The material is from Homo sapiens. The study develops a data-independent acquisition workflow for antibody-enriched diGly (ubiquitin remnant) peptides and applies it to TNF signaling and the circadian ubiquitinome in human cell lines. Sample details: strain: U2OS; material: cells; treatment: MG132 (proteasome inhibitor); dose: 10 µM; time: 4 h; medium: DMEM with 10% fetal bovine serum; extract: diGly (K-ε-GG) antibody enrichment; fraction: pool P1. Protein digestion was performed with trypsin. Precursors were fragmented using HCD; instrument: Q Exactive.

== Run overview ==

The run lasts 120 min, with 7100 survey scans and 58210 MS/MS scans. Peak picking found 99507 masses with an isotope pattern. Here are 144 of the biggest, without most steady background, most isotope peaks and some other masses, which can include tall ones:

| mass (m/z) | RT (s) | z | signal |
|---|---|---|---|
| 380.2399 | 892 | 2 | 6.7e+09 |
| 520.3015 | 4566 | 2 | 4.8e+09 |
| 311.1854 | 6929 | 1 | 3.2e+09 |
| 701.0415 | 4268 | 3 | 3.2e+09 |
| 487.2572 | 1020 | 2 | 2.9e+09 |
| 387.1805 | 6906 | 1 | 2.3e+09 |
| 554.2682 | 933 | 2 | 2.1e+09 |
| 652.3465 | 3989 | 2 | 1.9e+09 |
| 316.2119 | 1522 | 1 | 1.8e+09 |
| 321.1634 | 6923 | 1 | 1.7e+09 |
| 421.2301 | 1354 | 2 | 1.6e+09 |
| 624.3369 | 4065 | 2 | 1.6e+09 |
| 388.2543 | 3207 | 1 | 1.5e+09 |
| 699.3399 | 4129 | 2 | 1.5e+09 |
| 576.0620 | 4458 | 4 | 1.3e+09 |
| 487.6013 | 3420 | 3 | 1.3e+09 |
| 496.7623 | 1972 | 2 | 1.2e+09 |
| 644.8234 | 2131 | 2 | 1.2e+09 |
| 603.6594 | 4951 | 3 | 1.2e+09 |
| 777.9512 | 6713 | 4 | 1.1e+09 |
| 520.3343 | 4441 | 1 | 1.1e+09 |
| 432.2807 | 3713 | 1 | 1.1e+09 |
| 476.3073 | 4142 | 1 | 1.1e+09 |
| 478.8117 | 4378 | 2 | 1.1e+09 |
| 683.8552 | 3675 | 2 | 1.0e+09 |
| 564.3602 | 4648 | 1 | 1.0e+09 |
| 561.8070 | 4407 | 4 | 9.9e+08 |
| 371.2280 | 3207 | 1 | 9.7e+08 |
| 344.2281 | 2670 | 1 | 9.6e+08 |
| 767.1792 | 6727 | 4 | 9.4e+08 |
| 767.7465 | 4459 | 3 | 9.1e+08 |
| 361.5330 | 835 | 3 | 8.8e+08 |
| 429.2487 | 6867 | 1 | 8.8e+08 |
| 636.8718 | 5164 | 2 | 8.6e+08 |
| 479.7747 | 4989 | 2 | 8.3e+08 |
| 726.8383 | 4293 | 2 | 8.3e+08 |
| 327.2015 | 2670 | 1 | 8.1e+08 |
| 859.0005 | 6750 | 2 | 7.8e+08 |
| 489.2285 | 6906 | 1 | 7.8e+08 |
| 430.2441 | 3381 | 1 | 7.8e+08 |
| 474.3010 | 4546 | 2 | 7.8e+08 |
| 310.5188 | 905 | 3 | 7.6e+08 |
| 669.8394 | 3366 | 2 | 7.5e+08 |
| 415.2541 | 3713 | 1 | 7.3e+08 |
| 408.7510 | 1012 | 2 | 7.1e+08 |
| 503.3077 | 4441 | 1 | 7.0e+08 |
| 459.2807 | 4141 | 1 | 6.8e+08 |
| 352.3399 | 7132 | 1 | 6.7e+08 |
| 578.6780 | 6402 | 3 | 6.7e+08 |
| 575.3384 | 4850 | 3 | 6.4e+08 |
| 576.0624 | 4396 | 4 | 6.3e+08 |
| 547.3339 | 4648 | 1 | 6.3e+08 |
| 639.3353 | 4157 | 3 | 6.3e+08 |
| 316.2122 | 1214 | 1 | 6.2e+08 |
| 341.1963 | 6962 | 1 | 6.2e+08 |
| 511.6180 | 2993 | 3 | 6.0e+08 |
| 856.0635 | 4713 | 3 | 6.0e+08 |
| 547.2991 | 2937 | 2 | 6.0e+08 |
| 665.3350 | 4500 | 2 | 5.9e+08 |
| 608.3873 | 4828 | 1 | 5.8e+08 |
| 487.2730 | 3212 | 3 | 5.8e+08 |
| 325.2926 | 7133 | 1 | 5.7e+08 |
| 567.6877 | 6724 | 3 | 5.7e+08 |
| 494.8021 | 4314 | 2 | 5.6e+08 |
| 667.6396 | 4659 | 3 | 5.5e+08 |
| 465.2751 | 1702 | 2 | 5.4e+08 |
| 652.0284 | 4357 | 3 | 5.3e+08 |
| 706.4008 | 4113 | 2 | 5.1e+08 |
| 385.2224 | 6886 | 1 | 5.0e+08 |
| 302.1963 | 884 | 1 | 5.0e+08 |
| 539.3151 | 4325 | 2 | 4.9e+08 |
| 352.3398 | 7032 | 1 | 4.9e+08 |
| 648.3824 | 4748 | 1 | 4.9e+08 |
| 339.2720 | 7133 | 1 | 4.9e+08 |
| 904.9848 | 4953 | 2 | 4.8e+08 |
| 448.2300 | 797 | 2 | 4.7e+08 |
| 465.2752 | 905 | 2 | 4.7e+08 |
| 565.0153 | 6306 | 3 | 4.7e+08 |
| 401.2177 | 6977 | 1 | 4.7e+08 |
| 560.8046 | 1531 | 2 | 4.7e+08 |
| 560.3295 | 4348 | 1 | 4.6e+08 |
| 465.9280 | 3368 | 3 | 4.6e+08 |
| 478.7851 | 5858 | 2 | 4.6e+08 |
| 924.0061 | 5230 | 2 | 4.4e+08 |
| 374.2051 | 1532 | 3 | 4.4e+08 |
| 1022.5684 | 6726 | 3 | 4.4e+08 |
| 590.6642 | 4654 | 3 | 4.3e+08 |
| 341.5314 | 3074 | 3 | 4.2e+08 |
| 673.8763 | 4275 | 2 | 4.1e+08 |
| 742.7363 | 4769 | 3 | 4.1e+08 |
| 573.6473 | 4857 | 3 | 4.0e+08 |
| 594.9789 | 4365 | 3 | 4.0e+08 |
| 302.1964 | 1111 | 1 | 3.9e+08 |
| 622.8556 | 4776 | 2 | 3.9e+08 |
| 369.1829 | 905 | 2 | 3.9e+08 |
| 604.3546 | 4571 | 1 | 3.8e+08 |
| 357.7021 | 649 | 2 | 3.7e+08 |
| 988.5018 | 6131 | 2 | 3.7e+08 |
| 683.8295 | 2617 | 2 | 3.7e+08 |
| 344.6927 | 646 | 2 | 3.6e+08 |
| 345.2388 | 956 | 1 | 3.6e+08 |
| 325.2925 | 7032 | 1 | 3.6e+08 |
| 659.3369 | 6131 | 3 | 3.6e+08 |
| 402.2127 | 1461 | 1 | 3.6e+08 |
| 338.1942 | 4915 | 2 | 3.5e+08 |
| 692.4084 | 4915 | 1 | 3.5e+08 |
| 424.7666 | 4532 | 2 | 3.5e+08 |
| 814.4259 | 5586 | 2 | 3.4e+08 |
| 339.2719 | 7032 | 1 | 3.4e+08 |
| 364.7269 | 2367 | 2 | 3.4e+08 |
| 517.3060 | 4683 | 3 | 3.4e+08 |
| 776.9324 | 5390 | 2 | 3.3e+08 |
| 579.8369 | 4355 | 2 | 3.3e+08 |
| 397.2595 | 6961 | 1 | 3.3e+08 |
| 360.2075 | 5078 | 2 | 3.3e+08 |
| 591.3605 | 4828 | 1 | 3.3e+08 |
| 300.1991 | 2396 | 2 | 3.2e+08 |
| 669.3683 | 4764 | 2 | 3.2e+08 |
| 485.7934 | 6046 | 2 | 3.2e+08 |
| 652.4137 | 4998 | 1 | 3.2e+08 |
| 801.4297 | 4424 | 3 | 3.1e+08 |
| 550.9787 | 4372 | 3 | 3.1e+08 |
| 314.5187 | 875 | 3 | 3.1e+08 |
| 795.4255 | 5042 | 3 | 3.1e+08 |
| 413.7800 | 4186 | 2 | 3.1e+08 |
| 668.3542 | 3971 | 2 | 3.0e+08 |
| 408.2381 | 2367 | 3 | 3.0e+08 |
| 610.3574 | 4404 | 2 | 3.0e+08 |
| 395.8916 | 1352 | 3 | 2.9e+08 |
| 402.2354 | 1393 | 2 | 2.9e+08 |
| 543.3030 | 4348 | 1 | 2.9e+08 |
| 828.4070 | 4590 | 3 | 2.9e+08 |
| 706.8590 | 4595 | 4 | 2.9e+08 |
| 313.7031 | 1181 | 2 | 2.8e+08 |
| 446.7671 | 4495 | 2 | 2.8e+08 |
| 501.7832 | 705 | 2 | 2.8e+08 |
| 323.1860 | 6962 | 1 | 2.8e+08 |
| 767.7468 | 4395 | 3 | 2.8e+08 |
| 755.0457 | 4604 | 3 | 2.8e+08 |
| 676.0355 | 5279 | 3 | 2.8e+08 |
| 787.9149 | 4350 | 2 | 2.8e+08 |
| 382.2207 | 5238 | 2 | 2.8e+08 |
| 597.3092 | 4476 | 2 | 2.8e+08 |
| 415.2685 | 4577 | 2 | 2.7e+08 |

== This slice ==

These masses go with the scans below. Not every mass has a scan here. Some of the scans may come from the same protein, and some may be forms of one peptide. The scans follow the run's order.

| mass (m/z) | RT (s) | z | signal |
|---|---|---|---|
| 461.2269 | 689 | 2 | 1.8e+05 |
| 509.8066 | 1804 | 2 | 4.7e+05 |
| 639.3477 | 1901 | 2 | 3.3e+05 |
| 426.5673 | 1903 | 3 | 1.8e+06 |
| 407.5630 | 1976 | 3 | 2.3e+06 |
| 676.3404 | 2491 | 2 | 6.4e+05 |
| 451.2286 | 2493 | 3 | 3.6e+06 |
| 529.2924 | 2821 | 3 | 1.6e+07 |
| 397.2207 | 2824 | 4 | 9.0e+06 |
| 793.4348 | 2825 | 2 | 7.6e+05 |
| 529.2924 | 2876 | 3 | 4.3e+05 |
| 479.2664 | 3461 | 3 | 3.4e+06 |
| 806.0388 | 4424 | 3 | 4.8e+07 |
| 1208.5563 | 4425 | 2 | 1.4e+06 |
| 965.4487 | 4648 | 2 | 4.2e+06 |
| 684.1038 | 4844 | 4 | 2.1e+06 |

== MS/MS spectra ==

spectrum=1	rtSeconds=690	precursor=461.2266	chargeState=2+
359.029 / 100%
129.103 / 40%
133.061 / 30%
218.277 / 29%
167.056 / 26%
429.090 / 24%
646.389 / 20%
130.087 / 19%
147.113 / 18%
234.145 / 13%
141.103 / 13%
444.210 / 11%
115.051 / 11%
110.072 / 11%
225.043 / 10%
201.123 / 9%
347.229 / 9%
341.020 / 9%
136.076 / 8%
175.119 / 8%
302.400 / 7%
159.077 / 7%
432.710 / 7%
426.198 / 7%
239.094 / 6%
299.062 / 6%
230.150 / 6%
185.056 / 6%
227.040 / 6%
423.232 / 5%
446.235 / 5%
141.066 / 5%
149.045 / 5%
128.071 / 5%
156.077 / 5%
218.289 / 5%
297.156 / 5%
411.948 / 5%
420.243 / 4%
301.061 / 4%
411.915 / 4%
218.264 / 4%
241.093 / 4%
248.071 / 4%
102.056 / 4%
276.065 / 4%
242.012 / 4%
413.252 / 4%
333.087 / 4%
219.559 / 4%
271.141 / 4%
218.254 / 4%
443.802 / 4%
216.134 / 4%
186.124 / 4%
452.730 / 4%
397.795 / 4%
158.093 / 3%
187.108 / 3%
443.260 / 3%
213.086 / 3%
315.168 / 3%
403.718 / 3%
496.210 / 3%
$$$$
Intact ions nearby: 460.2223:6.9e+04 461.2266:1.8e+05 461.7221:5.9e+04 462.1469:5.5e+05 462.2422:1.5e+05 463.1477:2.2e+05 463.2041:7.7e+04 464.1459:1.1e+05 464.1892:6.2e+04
Annotated peaks:
| m/z | ion |
|---|---|
| 147.113 | y1 |
| 234.145 | y2 |
| 347.229 | y3 |
| 646.389 | y5 |
| 403.718 | y6 2+ |
| 276.065 | b2 |
| 333.087 | b3 |
| 129.103 | y1-H2O |
| 130.087 | y1-NH3 |
| 216.134 | y2-H2O |
| 248.071 | a2 |
Ranking: {"DC(+57.02)GK(+114.04)LSK": "very high"}
Protein: Epidermal growth factor receptor substrate 15 (EPS15, P42566)

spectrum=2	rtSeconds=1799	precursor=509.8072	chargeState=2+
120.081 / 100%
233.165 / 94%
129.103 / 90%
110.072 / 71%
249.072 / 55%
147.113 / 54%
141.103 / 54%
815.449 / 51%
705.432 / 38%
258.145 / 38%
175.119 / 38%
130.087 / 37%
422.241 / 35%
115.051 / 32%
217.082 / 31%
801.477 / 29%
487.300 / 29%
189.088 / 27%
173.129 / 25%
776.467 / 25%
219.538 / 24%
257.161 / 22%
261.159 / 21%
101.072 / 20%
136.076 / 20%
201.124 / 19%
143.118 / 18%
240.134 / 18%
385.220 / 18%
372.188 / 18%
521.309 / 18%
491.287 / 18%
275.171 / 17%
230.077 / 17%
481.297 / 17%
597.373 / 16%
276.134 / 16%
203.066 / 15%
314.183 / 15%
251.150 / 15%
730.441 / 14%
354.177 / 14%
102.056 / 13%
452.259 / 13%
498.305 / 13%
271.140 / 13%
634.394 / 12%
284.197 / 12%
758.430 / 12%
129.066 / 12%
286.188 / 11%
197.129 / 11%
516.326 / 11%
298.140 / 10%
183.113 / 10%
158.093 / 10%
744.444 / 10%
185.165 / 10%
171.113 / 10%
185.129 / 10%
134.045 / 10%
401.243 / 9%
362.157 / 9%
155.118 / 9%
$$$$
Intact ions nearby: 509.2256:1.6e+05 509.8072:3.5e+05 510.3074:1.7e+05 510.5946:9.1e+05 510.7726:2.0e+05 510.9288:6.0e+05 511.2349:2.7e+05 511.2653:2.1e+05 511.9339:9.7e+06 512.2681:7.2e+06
Annotated peaks:
| m/z | ion |
|---|---|
| 147.113 | y1 |
| 275.171 | y2 |
| 422.241 | y3 |
| 521.309 | y4 |
| 261.159 | y4 2+ |
| 634.394 | y5 |
| 705.432 | y6 |
| 776.467 | y7 |
| 314.183 | b2 |
| 385.220 | b3 |
| 498.305 | b4 |
| 597.373 | b5 |
| 744.444 | b6 |
| 129.103 | y1-H2O |
| 130.087 | y1-NH3 |
| 257.161 | y2-H2O |
| 258.145 | y2-NH3 |
| 286.188 | a2 |
| 284.197 | AIV internal |
| 101.072 | Imm-Q |
| 120.081 | Imm-F |
Ranking: {"K(+114.04)AAIVFQK": "very high"}
Protein: Unconventional myosin-X (MYO10, Q9HD67)

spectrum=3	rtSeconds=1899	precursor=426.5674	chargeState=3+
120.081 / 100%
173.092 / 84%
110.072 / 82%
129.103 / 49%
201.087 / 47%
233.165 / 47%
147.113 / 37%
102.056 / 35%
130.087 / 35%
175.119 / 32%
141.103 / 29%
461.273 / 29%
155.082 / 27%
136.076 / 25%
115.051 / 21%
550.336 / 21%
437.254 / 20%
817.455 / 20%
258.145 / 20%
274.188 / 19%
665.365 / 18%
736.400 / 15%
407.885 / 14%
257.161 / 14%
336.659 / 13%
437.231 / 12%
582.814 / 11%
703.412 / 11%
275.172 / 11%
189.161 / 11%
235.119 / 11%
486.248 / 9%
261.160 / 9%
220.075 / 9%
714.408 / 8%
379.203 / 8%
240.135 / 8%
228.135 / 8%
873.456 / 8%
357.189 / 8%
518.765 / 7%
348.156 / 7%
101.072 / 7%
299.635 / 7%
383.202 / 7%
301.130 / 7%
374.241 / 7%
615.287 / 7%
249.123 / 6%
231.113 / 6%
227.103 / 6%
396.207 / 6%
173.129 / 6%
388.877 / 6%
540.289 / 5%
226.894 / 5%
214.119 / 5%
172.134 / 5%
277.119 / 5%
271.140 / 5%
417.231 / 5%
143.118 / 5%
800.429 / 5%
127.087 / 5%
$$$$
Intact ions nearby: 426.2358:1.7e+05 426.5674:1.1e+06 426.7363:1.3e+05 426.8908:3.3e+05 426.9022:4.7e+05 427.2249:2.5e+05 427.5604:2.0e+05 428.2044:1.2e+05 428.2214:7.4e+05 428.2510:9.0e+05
Annotated peaks:
| m/z | ion |
|---|---|
| 147.113 | y1 |
| 275.172 | y2 |
| 374.241 | y3 |
| 461.273 | y4 |
| 703.412 | y5 |
| 817.455 | y6 |
| 201.087 | b2 |
| 348.156 | b3 |
| 129.103 | y1-H2O |
| 130.087 | y1-NH3 |
| 257.161 | y2-H2O |
| 258.145 | y2-NH3 |
| 800.429 | y6-NH3 |
| 173.092 | a2 |
| 101.072 | Imm-Q |
| 102.056 | Imm-E |
| 120.081 | Imm-F |
Ranking: {"AEFLNK(+114.04)SVQK": "very high"}
Protein: Caldesmon (CALD1, Q05682)

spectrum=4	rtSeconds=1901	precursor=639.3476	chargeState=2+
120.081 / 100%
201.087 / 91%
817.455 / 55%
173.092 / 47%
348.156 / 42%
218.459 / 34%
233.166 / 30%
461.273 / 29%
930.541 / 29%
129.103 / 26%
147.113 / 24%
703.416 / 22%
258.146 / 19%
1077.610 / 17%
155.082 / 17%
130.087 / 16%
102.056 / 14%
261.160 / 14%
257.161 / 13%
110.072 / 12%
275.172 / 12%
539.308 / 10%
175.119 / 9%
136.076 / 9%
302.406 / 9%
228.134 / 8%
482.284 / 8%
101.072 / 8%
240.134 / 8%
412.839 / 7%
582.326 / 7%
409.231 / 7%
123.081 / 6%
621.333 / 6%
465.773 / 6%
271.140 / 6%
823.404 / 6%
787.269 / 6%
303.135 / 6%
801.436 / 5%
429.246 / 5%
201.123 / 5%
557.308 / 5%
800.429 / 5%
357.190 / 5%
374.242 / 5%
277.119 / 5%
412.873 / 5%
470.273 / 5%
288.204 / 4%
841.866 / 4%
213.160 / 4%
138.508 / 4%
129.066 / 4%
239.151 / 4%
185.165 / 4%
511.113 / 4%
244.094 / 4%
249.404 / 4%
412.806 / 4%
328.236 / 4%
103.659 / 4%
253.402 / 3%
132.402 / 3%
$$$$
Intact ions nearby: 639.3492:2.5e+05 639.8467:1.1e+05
Same neutral mass as scan 3, at another charge and at about the same time. The peaks in common include scan 3's b2, b3, y1, y2, y3, y4, y5 and y6.
Annotated peaks:
| m/z | ion |
|---|---|
| 147.113 | y1 |
| 275.172 | y2 |
| 374.242 | y3 |
| 461.273 | y4 |
| 703.416 | y5 |
| 817.455 | y6 |
| 409.231 | y6 2+ |
| 930.541 | y7 |
| 465.773 | y7 2+ |
| 1077.610 | y8 |
| 539.308 | y8 2+ |
| 201.087 | b2 |
| 348.156 | b3 |
| 129.103 | y1-H2O |
| 130.087 | y1-NH3 |
| 257.161 | y2-H2O |
| 258.146 | y2-NH3 |
| 800.429 | y6-NH3 |
| 173.092 | a2 |
| 228.134 | LN internal |
| 233.166 | FL-CO internal |
| 261.160 | FL internal |
| 277.119 | EF internal |
| 357.190 | NK(+114.04) internal |
| 429.246 | K(+114.04)SV internal |
| 470.273 | LNK(+114.04) internal |
| 557.308 | LNK(+114.04)S internal |
| 101.072 | Imm-Q |
| 102.056 | Imm-E |
| 120.081 | Imm-F |
Ranking: {"AEFLNK(+114.04)SVQK": "very high"}
Protein: Caldesmon (CALD1, Q05682)

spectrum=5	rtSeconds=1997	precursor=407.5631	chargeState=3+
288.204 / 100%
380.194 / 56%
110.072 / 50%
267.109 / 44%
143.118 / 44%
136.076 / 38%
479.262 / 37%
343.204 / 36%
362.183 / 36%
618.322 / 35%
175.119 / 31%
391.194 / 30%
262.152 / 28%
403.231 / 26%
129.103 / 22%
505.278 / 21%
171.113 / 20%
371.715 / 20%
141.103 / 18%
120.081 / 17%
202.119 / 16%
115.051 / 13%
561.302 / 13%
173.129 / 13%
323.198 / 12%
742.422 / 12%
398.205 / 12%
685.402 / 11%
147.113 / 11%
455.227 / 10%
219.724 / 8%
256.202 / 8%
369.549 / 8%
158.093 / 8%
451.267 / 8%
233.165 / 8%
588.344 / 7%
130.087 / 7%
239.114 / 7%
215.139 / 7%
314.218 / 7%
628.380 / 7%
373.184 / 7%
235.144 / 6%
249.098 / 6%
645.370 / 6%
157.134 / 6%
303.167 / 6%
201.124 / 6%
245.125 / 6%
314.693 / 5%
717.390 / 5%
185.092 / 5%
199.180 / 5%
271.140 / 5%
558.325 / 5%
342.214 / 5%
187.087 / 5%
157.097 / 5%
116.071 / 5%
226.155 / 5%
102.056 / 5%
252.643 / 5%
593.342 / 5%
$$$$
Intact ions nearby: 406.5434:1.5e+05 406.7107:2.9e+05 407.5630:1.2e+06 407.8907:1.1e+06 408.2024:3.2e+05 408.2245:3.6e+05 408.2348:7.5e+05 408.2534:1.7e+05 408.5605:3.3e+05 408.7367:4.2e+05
Annotated peaks:
| m/z | ion |
|---|---|
| 175.119 | y1 |
| 288.204 | y2 |
| 403.231 | y3 |
| 202.119 | y3 2+ |
| 645.370 | y4 |
| 742.422 | y5 |
| 371.715 | y5 2+ |
| 267.109 | b2 |
| 380.194 | b3 |
| 479.262 | b4 |
| 158.093 | y1-NH3 |
| 249.098 | b2-H2O |
| 362.183 | b3-H2O |
| 239.114 | a2 |
| 451.267 | a4 |
| 455.227 | PK(+114.04)D internal |
| 102.056 | Imm-E |
| 110.072 | Imm-H |
Ranking: {"HEIVPK(+114.04)DIR": "very high"}
Protein: Proteasome subunit alpha type-3 (PSMA3, P25788)

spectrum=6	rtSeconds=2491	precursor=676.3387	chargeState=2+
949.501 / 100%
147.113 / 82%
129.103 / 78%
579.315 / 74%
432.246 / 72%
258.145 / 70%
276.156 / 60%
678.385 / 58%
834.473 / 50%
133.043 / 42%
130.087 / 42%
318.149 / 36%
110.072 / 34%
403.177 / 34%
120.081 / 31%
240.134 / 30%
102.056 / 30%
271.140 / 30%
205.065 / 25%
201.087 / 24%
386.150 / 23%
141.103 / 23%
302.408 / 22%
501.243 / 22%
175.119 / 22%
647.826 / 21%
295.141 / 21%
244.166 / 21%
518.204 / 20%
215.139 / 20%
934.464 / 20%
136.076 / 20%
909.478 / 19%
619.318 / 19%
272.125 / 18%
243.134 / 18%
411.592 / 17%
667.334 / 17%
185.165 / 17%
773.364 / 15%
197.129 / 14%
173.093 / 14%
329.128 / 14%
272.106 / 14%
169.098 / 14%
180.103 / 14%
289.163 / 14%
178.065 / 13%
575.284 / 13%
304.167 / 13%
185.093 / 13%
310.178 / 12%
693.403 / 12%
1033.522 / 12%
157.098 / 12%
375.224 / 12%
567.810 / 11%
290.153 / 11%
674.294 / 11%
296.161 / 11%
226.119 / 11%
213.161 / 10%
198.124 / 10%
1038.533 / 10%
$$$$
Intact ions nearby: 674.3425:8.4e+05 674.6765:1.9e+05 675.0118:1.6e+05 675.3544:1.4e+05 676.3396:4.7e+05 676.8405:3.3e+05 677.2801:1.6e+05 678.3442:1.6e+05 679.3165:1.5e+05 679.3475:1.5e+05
Annotated peaks:
| m/z | ion |
|---|---|
| 147.113 | y1 |
| 276.156 | y2 |
| 375.224 | y3 |
| 432.246 | y4 |
| 579.315 | y5 |
| 678.385 | y6 |
| 834.473 | y8 |
| 949.501 | y9 |
| 403.177 | b2 |
| 518.204 | b3 |
| 674.294 | b5 |
| 773.364 | b6 |
| 129.103 | y1-H2O |
| 130.087 | y1-NH3 |
| 258.145 | y2-H2O |
| 386.150 | b2-NH3 |
| 133.043 | a1 |
| 667.334 | p-H2O 2+ |
| 157.098 | GV internal |
| 272.125 | DGV internal |
| 304.167 | VFG internal |
| 102.056 | Imm-E |
| 120.081 | Imm-F |
Ranking: {"C(+57.02)K(+114.04)DGVVFGVEK": "very high"}
Protein: Proteasome subunit alpha type-3 (PSMA3, P25788)

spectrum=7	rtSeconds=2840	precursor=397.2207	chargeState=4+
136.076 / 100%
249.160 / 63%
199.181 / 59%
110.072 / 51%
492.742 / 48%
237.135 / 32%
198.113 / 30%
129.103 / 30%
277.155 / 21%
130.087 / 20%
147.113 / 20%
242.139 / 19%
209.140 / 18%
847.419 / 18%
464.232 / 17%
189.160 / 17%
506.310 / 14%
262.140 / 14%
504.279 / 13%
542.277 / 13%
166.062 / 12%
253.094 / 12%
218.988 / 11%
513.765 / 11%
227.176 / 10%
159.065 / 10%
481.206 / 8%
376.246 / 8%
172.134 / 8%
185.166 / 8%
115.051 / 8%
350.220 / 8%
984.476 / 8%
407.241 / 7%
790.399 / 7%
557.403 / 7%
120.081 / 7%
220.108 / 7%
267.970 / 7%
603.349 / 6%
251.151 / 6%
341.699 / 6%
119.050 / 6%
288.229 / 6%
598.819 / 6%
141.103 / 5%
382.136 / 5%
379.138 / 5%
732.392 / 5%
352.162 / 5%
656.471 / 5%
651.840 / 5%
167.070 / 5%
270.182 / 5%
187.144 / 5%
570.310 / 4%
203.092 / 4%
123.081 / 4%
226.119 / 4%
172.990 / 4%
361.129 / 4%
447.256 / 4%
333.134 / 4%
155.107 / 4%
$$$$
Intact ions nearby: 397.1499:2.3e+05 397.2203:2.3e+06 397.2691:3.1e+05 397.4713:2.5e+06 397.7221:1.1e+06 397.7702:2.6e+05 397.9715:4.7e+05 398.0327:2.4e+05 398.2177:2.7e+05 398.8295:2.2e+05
Annotated peaks:
| m/z | ion |
|---|---|
| 147.113 | y1 |
| 262.140 | y2 |
| 504.279 | y3 |
| 603.349 | y4 |
| 732.392 | y5 |
| 847.419 | y6 |
| 984.476 | y7 |
| 492.742 | y7 2+ |
| 542.277 | y8 2+ |
| 598.819 | y9 2+ |
| 227.176 | b2 |
| 129.103 | y1-H2O |
| 130.087 | y1-NH3 |
| 199.181 | a2 |
| 209.140 | VH-CO internal |
| 237.135 | VH internal |
| 249.160 | IY-CO internal |
| 253.094 | HD internal |
| 277.155 | IY internal |
| 350.220 | IVH internal |
| 352.162 | VHD internal |
| 382.136 | HDE internal |
| 481.206 | VHDE internal |
| 110.072 | Imm-H |
| 136.076 | Imm-Y |
Ranking: {"IIYIVHDEVK(+114.04)DK": "very high"}
Protein: Proteasome subunit alpha type-3 (PSMA3, P25788)

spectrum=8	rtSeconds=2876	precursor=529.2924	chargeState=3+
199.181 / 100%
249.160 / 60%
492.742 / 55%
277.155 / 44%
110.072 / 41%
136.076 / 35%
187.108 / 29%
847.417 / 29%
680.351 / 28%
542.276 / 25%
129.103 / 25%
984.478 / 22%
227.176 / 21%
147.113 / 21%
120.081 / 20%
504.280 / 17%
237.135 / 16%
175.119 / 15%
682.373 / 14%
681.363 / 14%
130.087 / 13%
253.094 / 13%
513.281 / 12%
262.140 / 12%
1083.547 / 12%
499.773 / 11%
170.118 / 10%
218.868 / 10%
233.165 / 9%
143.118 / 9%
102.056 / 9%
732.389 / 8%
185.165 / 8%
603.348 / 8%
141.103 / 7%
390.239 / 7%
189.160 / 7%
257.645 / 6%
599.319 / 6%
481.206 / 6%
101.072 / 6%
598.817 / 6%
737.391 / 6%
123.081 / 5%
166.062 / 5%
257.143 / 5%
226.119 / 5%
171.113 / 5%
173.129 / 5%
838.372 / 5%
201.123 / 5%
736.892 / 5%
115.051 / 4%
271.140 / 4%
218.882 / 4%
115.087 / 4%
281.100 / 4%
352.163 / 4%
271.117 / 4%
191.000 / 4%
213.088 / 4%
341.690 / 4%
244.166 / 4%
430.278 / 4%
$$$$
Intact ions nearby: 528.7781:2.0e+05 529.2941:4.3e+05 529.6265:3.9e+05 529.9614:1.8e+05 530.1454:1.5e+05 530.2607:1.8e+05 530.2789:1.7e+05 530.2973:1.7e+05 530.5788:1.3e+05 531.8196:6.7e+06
Same neutral mass as scan 7, in a different charge state. Recurring here: scan 7's y3, y4, y5, y6, y7, y7 2+, y8 2+ and y9 2+.
Annotated peaks:
| m/z | ion |
|---|---|
| 147.113 | y1 |
| 262.140 | y2 |
| 504.280 | y3 |
| 603.348 | y4 |
| 732.389 | y5 |
| 847.417 | y6 |
| 984.478 | y7 |
| 492.742 | y7 2+ |
| 1083.547 | y8 |
| 542.276 | y8 2+ |
| 598.817 | y9 2+ |
| 680.351 | y10 2+ |
| 736.892 | y11 2+ |
| 227.176 | b2 |
| 390.239 | b3 |
| 129.103 | y1-H2O |
| 130.087 | y1-NH3 |
| 199.181 | a2 |
| 237.135 | VH internal |
| 249.160 | IY-CO internal |
| 253.094 | HD internal |
| 277.155 | IY internal |
| 352.163 | VHD internal |
| 481.206 | VHDE internal |
| 513.281 | YIVH internal |
| 102.056 | Imm-E |
| 110.072 | Imm-H |
| 136.076 | Imm-Y |
| 599.319 | y9 2+ isotope |
| 737.391 | y11 2+ isotope |
Ranking: {"IIYIVHDEVK(+114.04)DK": "very high"}
Protein: Proteasome subunit alpha type-3 (PSMA3, P25788)

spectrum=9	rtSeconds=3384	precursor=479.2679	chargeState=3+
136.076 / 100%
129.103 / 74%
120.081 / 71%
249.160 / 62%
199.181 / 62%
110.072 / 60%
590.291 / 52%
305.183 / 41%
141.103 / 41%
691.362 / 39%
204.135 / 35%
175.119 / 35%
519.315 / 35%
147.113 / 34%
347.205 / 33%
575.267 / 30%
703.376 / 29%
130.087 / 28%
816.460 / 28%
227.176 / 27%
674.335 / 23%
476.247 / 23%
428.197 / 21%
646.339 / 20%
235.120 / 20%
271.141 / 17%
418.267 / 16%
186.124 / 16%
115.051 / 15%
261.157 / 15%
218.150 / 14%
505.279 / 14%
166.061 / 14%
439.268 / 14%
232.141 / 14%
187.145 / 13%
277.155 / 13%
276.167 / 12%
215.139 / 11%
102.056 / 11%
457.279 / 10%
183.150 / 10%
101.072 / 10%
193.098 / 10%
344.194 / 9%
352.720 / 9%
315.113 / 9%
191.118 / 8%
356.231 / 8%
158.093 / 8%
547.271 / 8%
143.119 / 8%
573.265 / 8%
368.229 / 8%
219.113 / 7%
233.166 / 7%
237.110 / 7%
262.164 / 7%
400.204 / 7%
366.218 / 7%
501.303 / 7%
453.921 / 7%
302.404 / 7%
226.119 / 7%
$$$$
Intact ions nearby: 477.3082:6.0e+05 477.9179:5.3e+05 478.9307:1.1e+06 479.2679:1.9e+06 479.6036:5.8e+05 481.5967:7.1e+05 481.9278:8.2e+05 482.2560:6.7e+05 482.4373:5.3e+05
Annotated peaks:
| m/z | ion |
|---|---|
| 175.119 | y1 |
| 276.167 | y2 |
| 347.205 | y3 |
| 476.247 | y4 |
| 590.291 | y5 |
| 703.376 | y6 |
| 816.460 | y7 |
| 277.155 | b2 |
| 158.093 | y1-NH3 |
| 573.265 | y5-NH3 |
| 249.160 | a2 |
| 439.268 | TK(+114.04)L-H2O internal |
| 457.279 | TK(+114.04)L internal |
| 102.056 | Imm-E |
| 136.076 | Imm-Y |
Ranking: {"LYTK(+114.04)LLNEATR": "very high"}
Protein: Unconventional myosin-X (MYO10, Q9HD67)

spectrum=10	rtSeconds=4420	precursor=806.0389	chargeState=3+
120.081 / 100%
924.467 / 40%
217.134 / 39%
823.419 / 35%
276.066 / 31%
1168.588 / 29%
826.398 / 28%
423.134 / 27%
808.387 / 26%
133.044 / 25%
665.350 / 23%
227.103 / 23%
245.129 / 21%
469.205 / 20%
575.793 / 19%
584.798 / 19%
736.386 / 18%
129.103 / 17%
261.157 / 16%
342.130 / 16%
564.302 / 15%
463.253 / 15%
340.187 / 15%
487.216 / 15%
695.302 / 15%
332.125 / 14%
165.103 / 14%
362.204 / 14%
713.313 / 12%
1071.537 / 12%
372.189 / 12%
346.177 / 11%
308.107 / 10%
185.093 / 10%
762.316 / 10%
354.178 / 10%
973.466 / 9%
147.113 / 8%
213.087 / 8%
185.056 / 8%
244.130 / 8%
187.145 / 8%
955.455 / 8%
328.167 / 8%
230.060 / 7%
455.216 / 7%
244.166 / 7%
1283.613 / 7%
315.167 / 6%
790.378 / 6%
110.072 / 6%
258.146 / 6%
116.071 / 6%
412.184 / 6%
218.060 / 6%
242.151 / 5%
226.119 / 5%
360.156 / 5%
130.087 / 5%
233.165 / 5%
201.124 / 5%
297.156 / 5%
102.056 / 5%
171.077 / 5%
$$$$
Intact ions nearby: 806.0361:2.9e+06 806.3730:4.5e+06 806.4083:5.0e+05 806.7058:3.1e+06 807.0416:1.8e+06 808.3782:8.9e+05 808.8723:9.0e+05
Annotated peaks:
| m/z | ion |
|---|---|
| 147.113 | y1 |
| 261.157 | y2 |
| 362.204 | y3 |
| 463.253 | y4 |
| 564.302 | y5 |
| 665.350 | y6 |
| 736.386 | y7 |
| 823.419 | y8 |
| 924.467 | y9 |
| 1071.537 | y10 |
| 1168.588 | y11 |
| 584.798 | y11 2+ |
| 1283.613 | y12 |
| 372.189 | b2 |
| 487.216 | b3 |
| 713.313 | b5 |
| 826.398 | b6 |
| 973.466 | b7 |
| 129.103 | y1-H2O |
| 130.087 | y1-NH3 |
| 244.130 | y2-NH3 |
| 575.793 | y11-H2O 2+ |
| 354.178 | b2-H2O |
| 469.205 | b3-H2O |
| 695.302 | b5-H2O |
| 808.387 | b6-H2O |
| 955.455 | b7-H2O |
| 102.056 | a1 |
| 185.093 | DP-CO internal |
| 213.087 | DP internal |
| 217.134 | PF-CO internal |
| 227.103 | PE internal |
| 245.129 | PF internal |
| 276.066 | C(+57.02)D internal |
| 308.107 | FC(+57.02) internal |
| 328.167 | PFT-H2O internal |
| 340.187 | PEI internal |
| 342.130 | DPE internal |
| 346.177 | PFT internal |
| 360.156 | DPF internal |
| 423.134 | FC(+57.02)D internal |
| 455.216 | DPEI internal |
| 762.316 | PEIFC(+57.02)D internal |
| 120.081 | Imm-F |
| 133.044 | Imm-C(cam) |
Ranking: {"EK(+114.04)DPEIFC(+57.02)DPFTSATTTTNK": "very high"}
Protein: Epidermal growth factor receptor substrate 15 (EPS15, P42566)

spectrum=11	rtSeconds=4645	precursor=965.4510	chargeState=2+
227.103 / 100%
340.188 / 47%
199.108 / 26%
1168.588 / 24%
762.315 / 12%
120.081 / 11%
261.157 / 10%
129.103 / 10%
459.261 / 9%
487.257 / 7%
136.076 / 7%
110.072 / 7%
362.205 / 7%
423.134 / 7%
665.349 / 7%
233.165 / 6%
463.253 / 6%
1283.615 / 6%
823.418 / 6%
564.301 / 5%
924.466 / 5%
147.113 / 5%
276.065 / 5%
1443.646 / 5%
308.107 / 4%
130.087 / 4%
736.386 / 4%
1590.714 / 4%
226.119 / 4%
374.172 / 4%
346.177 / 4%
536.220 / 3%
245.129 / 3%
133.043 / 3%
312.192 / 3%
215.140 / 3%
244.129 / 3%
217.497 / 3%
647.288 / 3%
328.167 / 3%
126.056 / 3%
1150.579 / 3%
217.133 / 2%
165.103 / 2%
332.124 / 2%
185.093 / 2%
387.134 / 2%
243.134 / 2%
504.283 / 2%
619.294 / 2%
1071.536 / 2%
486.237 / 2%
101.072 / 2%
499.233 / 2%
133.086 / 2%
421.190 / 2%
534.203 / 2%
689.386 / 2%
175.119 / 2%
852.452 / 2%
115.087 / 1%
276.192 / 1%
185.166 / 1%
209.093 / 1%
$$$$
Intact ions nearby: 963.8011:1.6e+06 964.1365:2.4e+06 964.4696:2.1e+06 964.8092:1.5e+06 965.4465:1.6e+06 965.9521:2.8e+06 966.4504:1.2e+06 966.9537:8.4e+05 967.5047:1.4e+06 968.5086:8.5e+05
Compared with scan 10, the neutral mass is about 486.21 Da lighter. Recurring here: scan 10's y5, y6, y7, y8, y9, y10, y11 and y12. Moved by the same mass: that scan's b5 to 227.103 (b2 here), b6 to 340.188 (b3 here), b7 to 487.257 (b4 here).
Annotated peaks:
| m/z | ion |
|---|---|
| 147.113 | y1 |
| 261.157 | y2 |
| 362.205 | y3 |
| 463.253 | y4 |
| 564.301 | y5 |
| 665.349 | y6 |
| 736.386 | y7 |
| 823.418 | y8 |
| 924.466 | y9 |
| 1071.536 | y10 |
| 1168.588 | y11 |
| 1283.615 | y12 |
| 1443.646 | y13 |
| 1590.714 | y14 |
| 227.103 | b2 |
| 340.188 | b3 |
| 487.257 | b4 |
| 647.288 | b5 |
| 762.315 | b6 |
| 129.103 | y1-H2O |
| 130.087 | y1-NH3 |
| 244.129 | y2-NH3 |
| 1150.579 | y11-H2O |
| 209.093 | b2-H2O |
| 199.108 | a2 |
| 312.192 | a3 |
| 459.261 | a4 |
| 619.294 | a5 |
| 215.140 | EI-CO internal |
| 217.133 | PF-CO internal |
| 243.134 | EI internal |
| 245.129 | PF internal |
| 276.065 | C(+57.02)D internal |
| 308.107 | FC(+57.02) internal |
| 328.167 | PFT-H2O internal |
| 346.177 | PFT internal |
| 421.190 | IFC(+57.02) internal |
| 423.134 | FC(+57.02)D internal |
| 536.220 | IFC(+57.02)D internal |
| 120.081 | Imm-F |
| 133.043 | Imm-C(cam) |
Ranking: {"PEIFC(+57.02)DPFTSATTTTNK": "very high"}
Protein: Epidermal growth factor receptor substrate 15 (EPS15, P42566)

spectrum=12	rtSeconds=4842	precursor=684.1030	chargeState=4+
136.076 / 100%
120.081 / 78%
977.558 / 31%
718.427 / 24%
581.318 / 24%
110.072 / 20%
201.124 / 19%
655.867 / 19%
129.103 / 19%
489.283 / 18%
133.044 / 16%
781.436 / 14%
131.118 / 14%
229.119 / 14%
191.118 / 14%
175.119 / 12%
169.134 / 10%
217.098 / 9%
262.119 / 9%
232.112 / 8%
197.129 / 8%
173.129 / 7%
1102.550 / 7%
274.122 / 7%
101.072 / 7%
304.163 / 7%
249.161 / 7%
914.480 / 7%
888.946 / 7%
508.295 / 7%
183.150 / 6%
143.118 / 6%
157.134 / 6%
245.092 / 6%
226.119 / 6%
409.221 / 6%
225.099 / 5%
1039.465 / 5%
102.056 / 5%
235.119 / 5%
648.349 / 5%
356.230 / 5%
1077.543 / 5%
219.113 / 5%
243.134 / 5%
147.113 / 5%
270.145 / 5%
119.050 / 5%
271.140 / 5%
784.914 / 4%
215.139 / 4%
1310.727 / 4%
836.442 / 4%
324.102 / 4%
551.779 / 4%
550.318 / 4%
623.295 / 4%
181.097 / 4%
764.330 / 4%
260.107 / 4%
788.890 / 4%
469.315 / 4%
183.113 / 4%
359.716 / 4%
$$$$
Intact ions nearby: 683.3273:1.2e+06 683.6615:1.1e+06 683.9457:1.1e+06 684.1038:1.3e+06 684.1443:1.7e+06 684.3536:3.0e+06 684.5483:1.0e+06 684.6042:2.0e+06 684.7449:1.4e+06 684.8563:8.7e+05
Annotated peaks:
| m/z | ion |
|---|---|
| 175.119 | y1 |
| 581.318 | y5 |
| 781.436 | y7 |
| 977.558 | y9 |
| 489.283 | y9 2+ |
| 356.230 | b2 |
| 469.315 | b3 |
| 914.480 | b7 |
| 1077.543 | b8 |
| 110.072 | Imm-H |
| 133.044 | Imm-C(cam) |
| 136.076 | Imm-Y |
Ranking: {"IK(+114.04)ILGDC(+57.02)YYC(+57.02)VSGLPVSLPTHAR": "high"}
Protein: Adenylate cyclase type 7 (ADCY7, P51828)

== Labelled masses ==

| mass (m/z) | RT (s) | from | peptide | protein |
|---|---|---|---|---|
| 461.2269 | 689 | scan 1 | DC(+57.02)GK(+114.04)LSK | EPS15 |
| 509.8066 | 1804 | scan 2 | K(+114.04)AAIVFQK | MYO10 |
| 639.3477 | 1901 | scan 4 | AEFLNK(+114.04)SVQK | CALD1 |
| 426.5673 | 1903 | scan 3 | AEFLNK(+114.04)SVQK | CALD1 |
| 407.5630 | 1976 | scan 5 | HEIVPK(+114.04)DIR | PSMA3 |
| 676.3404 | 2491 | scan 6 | C(+57.02)K(+114.04)DGVVFGVEK | PSMA3 |
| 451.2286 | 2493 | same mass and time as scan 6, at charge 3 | C(+57.02)K(+114.04)DGVVFGVEK | PSMA3 |
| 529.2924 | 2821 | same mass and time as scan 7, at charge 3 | IIYIVHDEVK(+114.04)DK | PSMA3 |
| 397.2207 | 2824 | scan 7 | IIYIVHDEVK(+114.04)DK | PSMA3 |
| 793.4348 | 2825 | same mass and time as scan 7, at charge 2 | IIYIVHDEVK(+114.04)DK | PSMA3 |
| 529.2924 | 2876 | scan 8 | IIYIVHDEVK(+114.04)DK | PSMA3 |
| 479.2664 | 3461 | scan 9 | LYTK(+114.04)LLNEATR | MYO10 |
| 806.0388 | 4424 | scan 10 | EK(+114.04)DPEIFC(+57.02)DPFTSATTTTNK | EPS15 |
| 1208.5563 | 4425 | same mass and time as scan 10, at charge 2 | EK(+114.04)DPEIFC(+57.02)DPFTSATTTTNK | EPS15 |
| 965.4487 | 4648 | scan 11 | PEIFC(+57.02)DPFTSATTTTNK | EPS15 |
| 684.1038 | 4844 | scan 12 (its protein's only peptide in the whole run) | IK(+114.04)ILGDC(+57.02)YYC(+57.02)VSGLPVSLPTHAR | ADCY7 (rests on one peptide) |

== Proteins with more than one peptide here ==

- Scans 1, 10 and 11: 3 peptides of Epidermal growth factor receptor substrate 15 (EPS15, P42566). These scans cover residues 273-279 and 817-836 of its 896 residues.
- Scans 2 and 9: 2 peptides of Unconventional myosin-X (MYO10, Q9HD67). These scans cover residues 790-797 and 1477-1487 of its 2058 residues.
- Scans 5, 6, 7 and 8: 3 peptides of Proteasome subunit alpha type-3 (PSMA3, P25788). These scans cover residues 42-52, 197-208 and 225-233 of its 255 residues.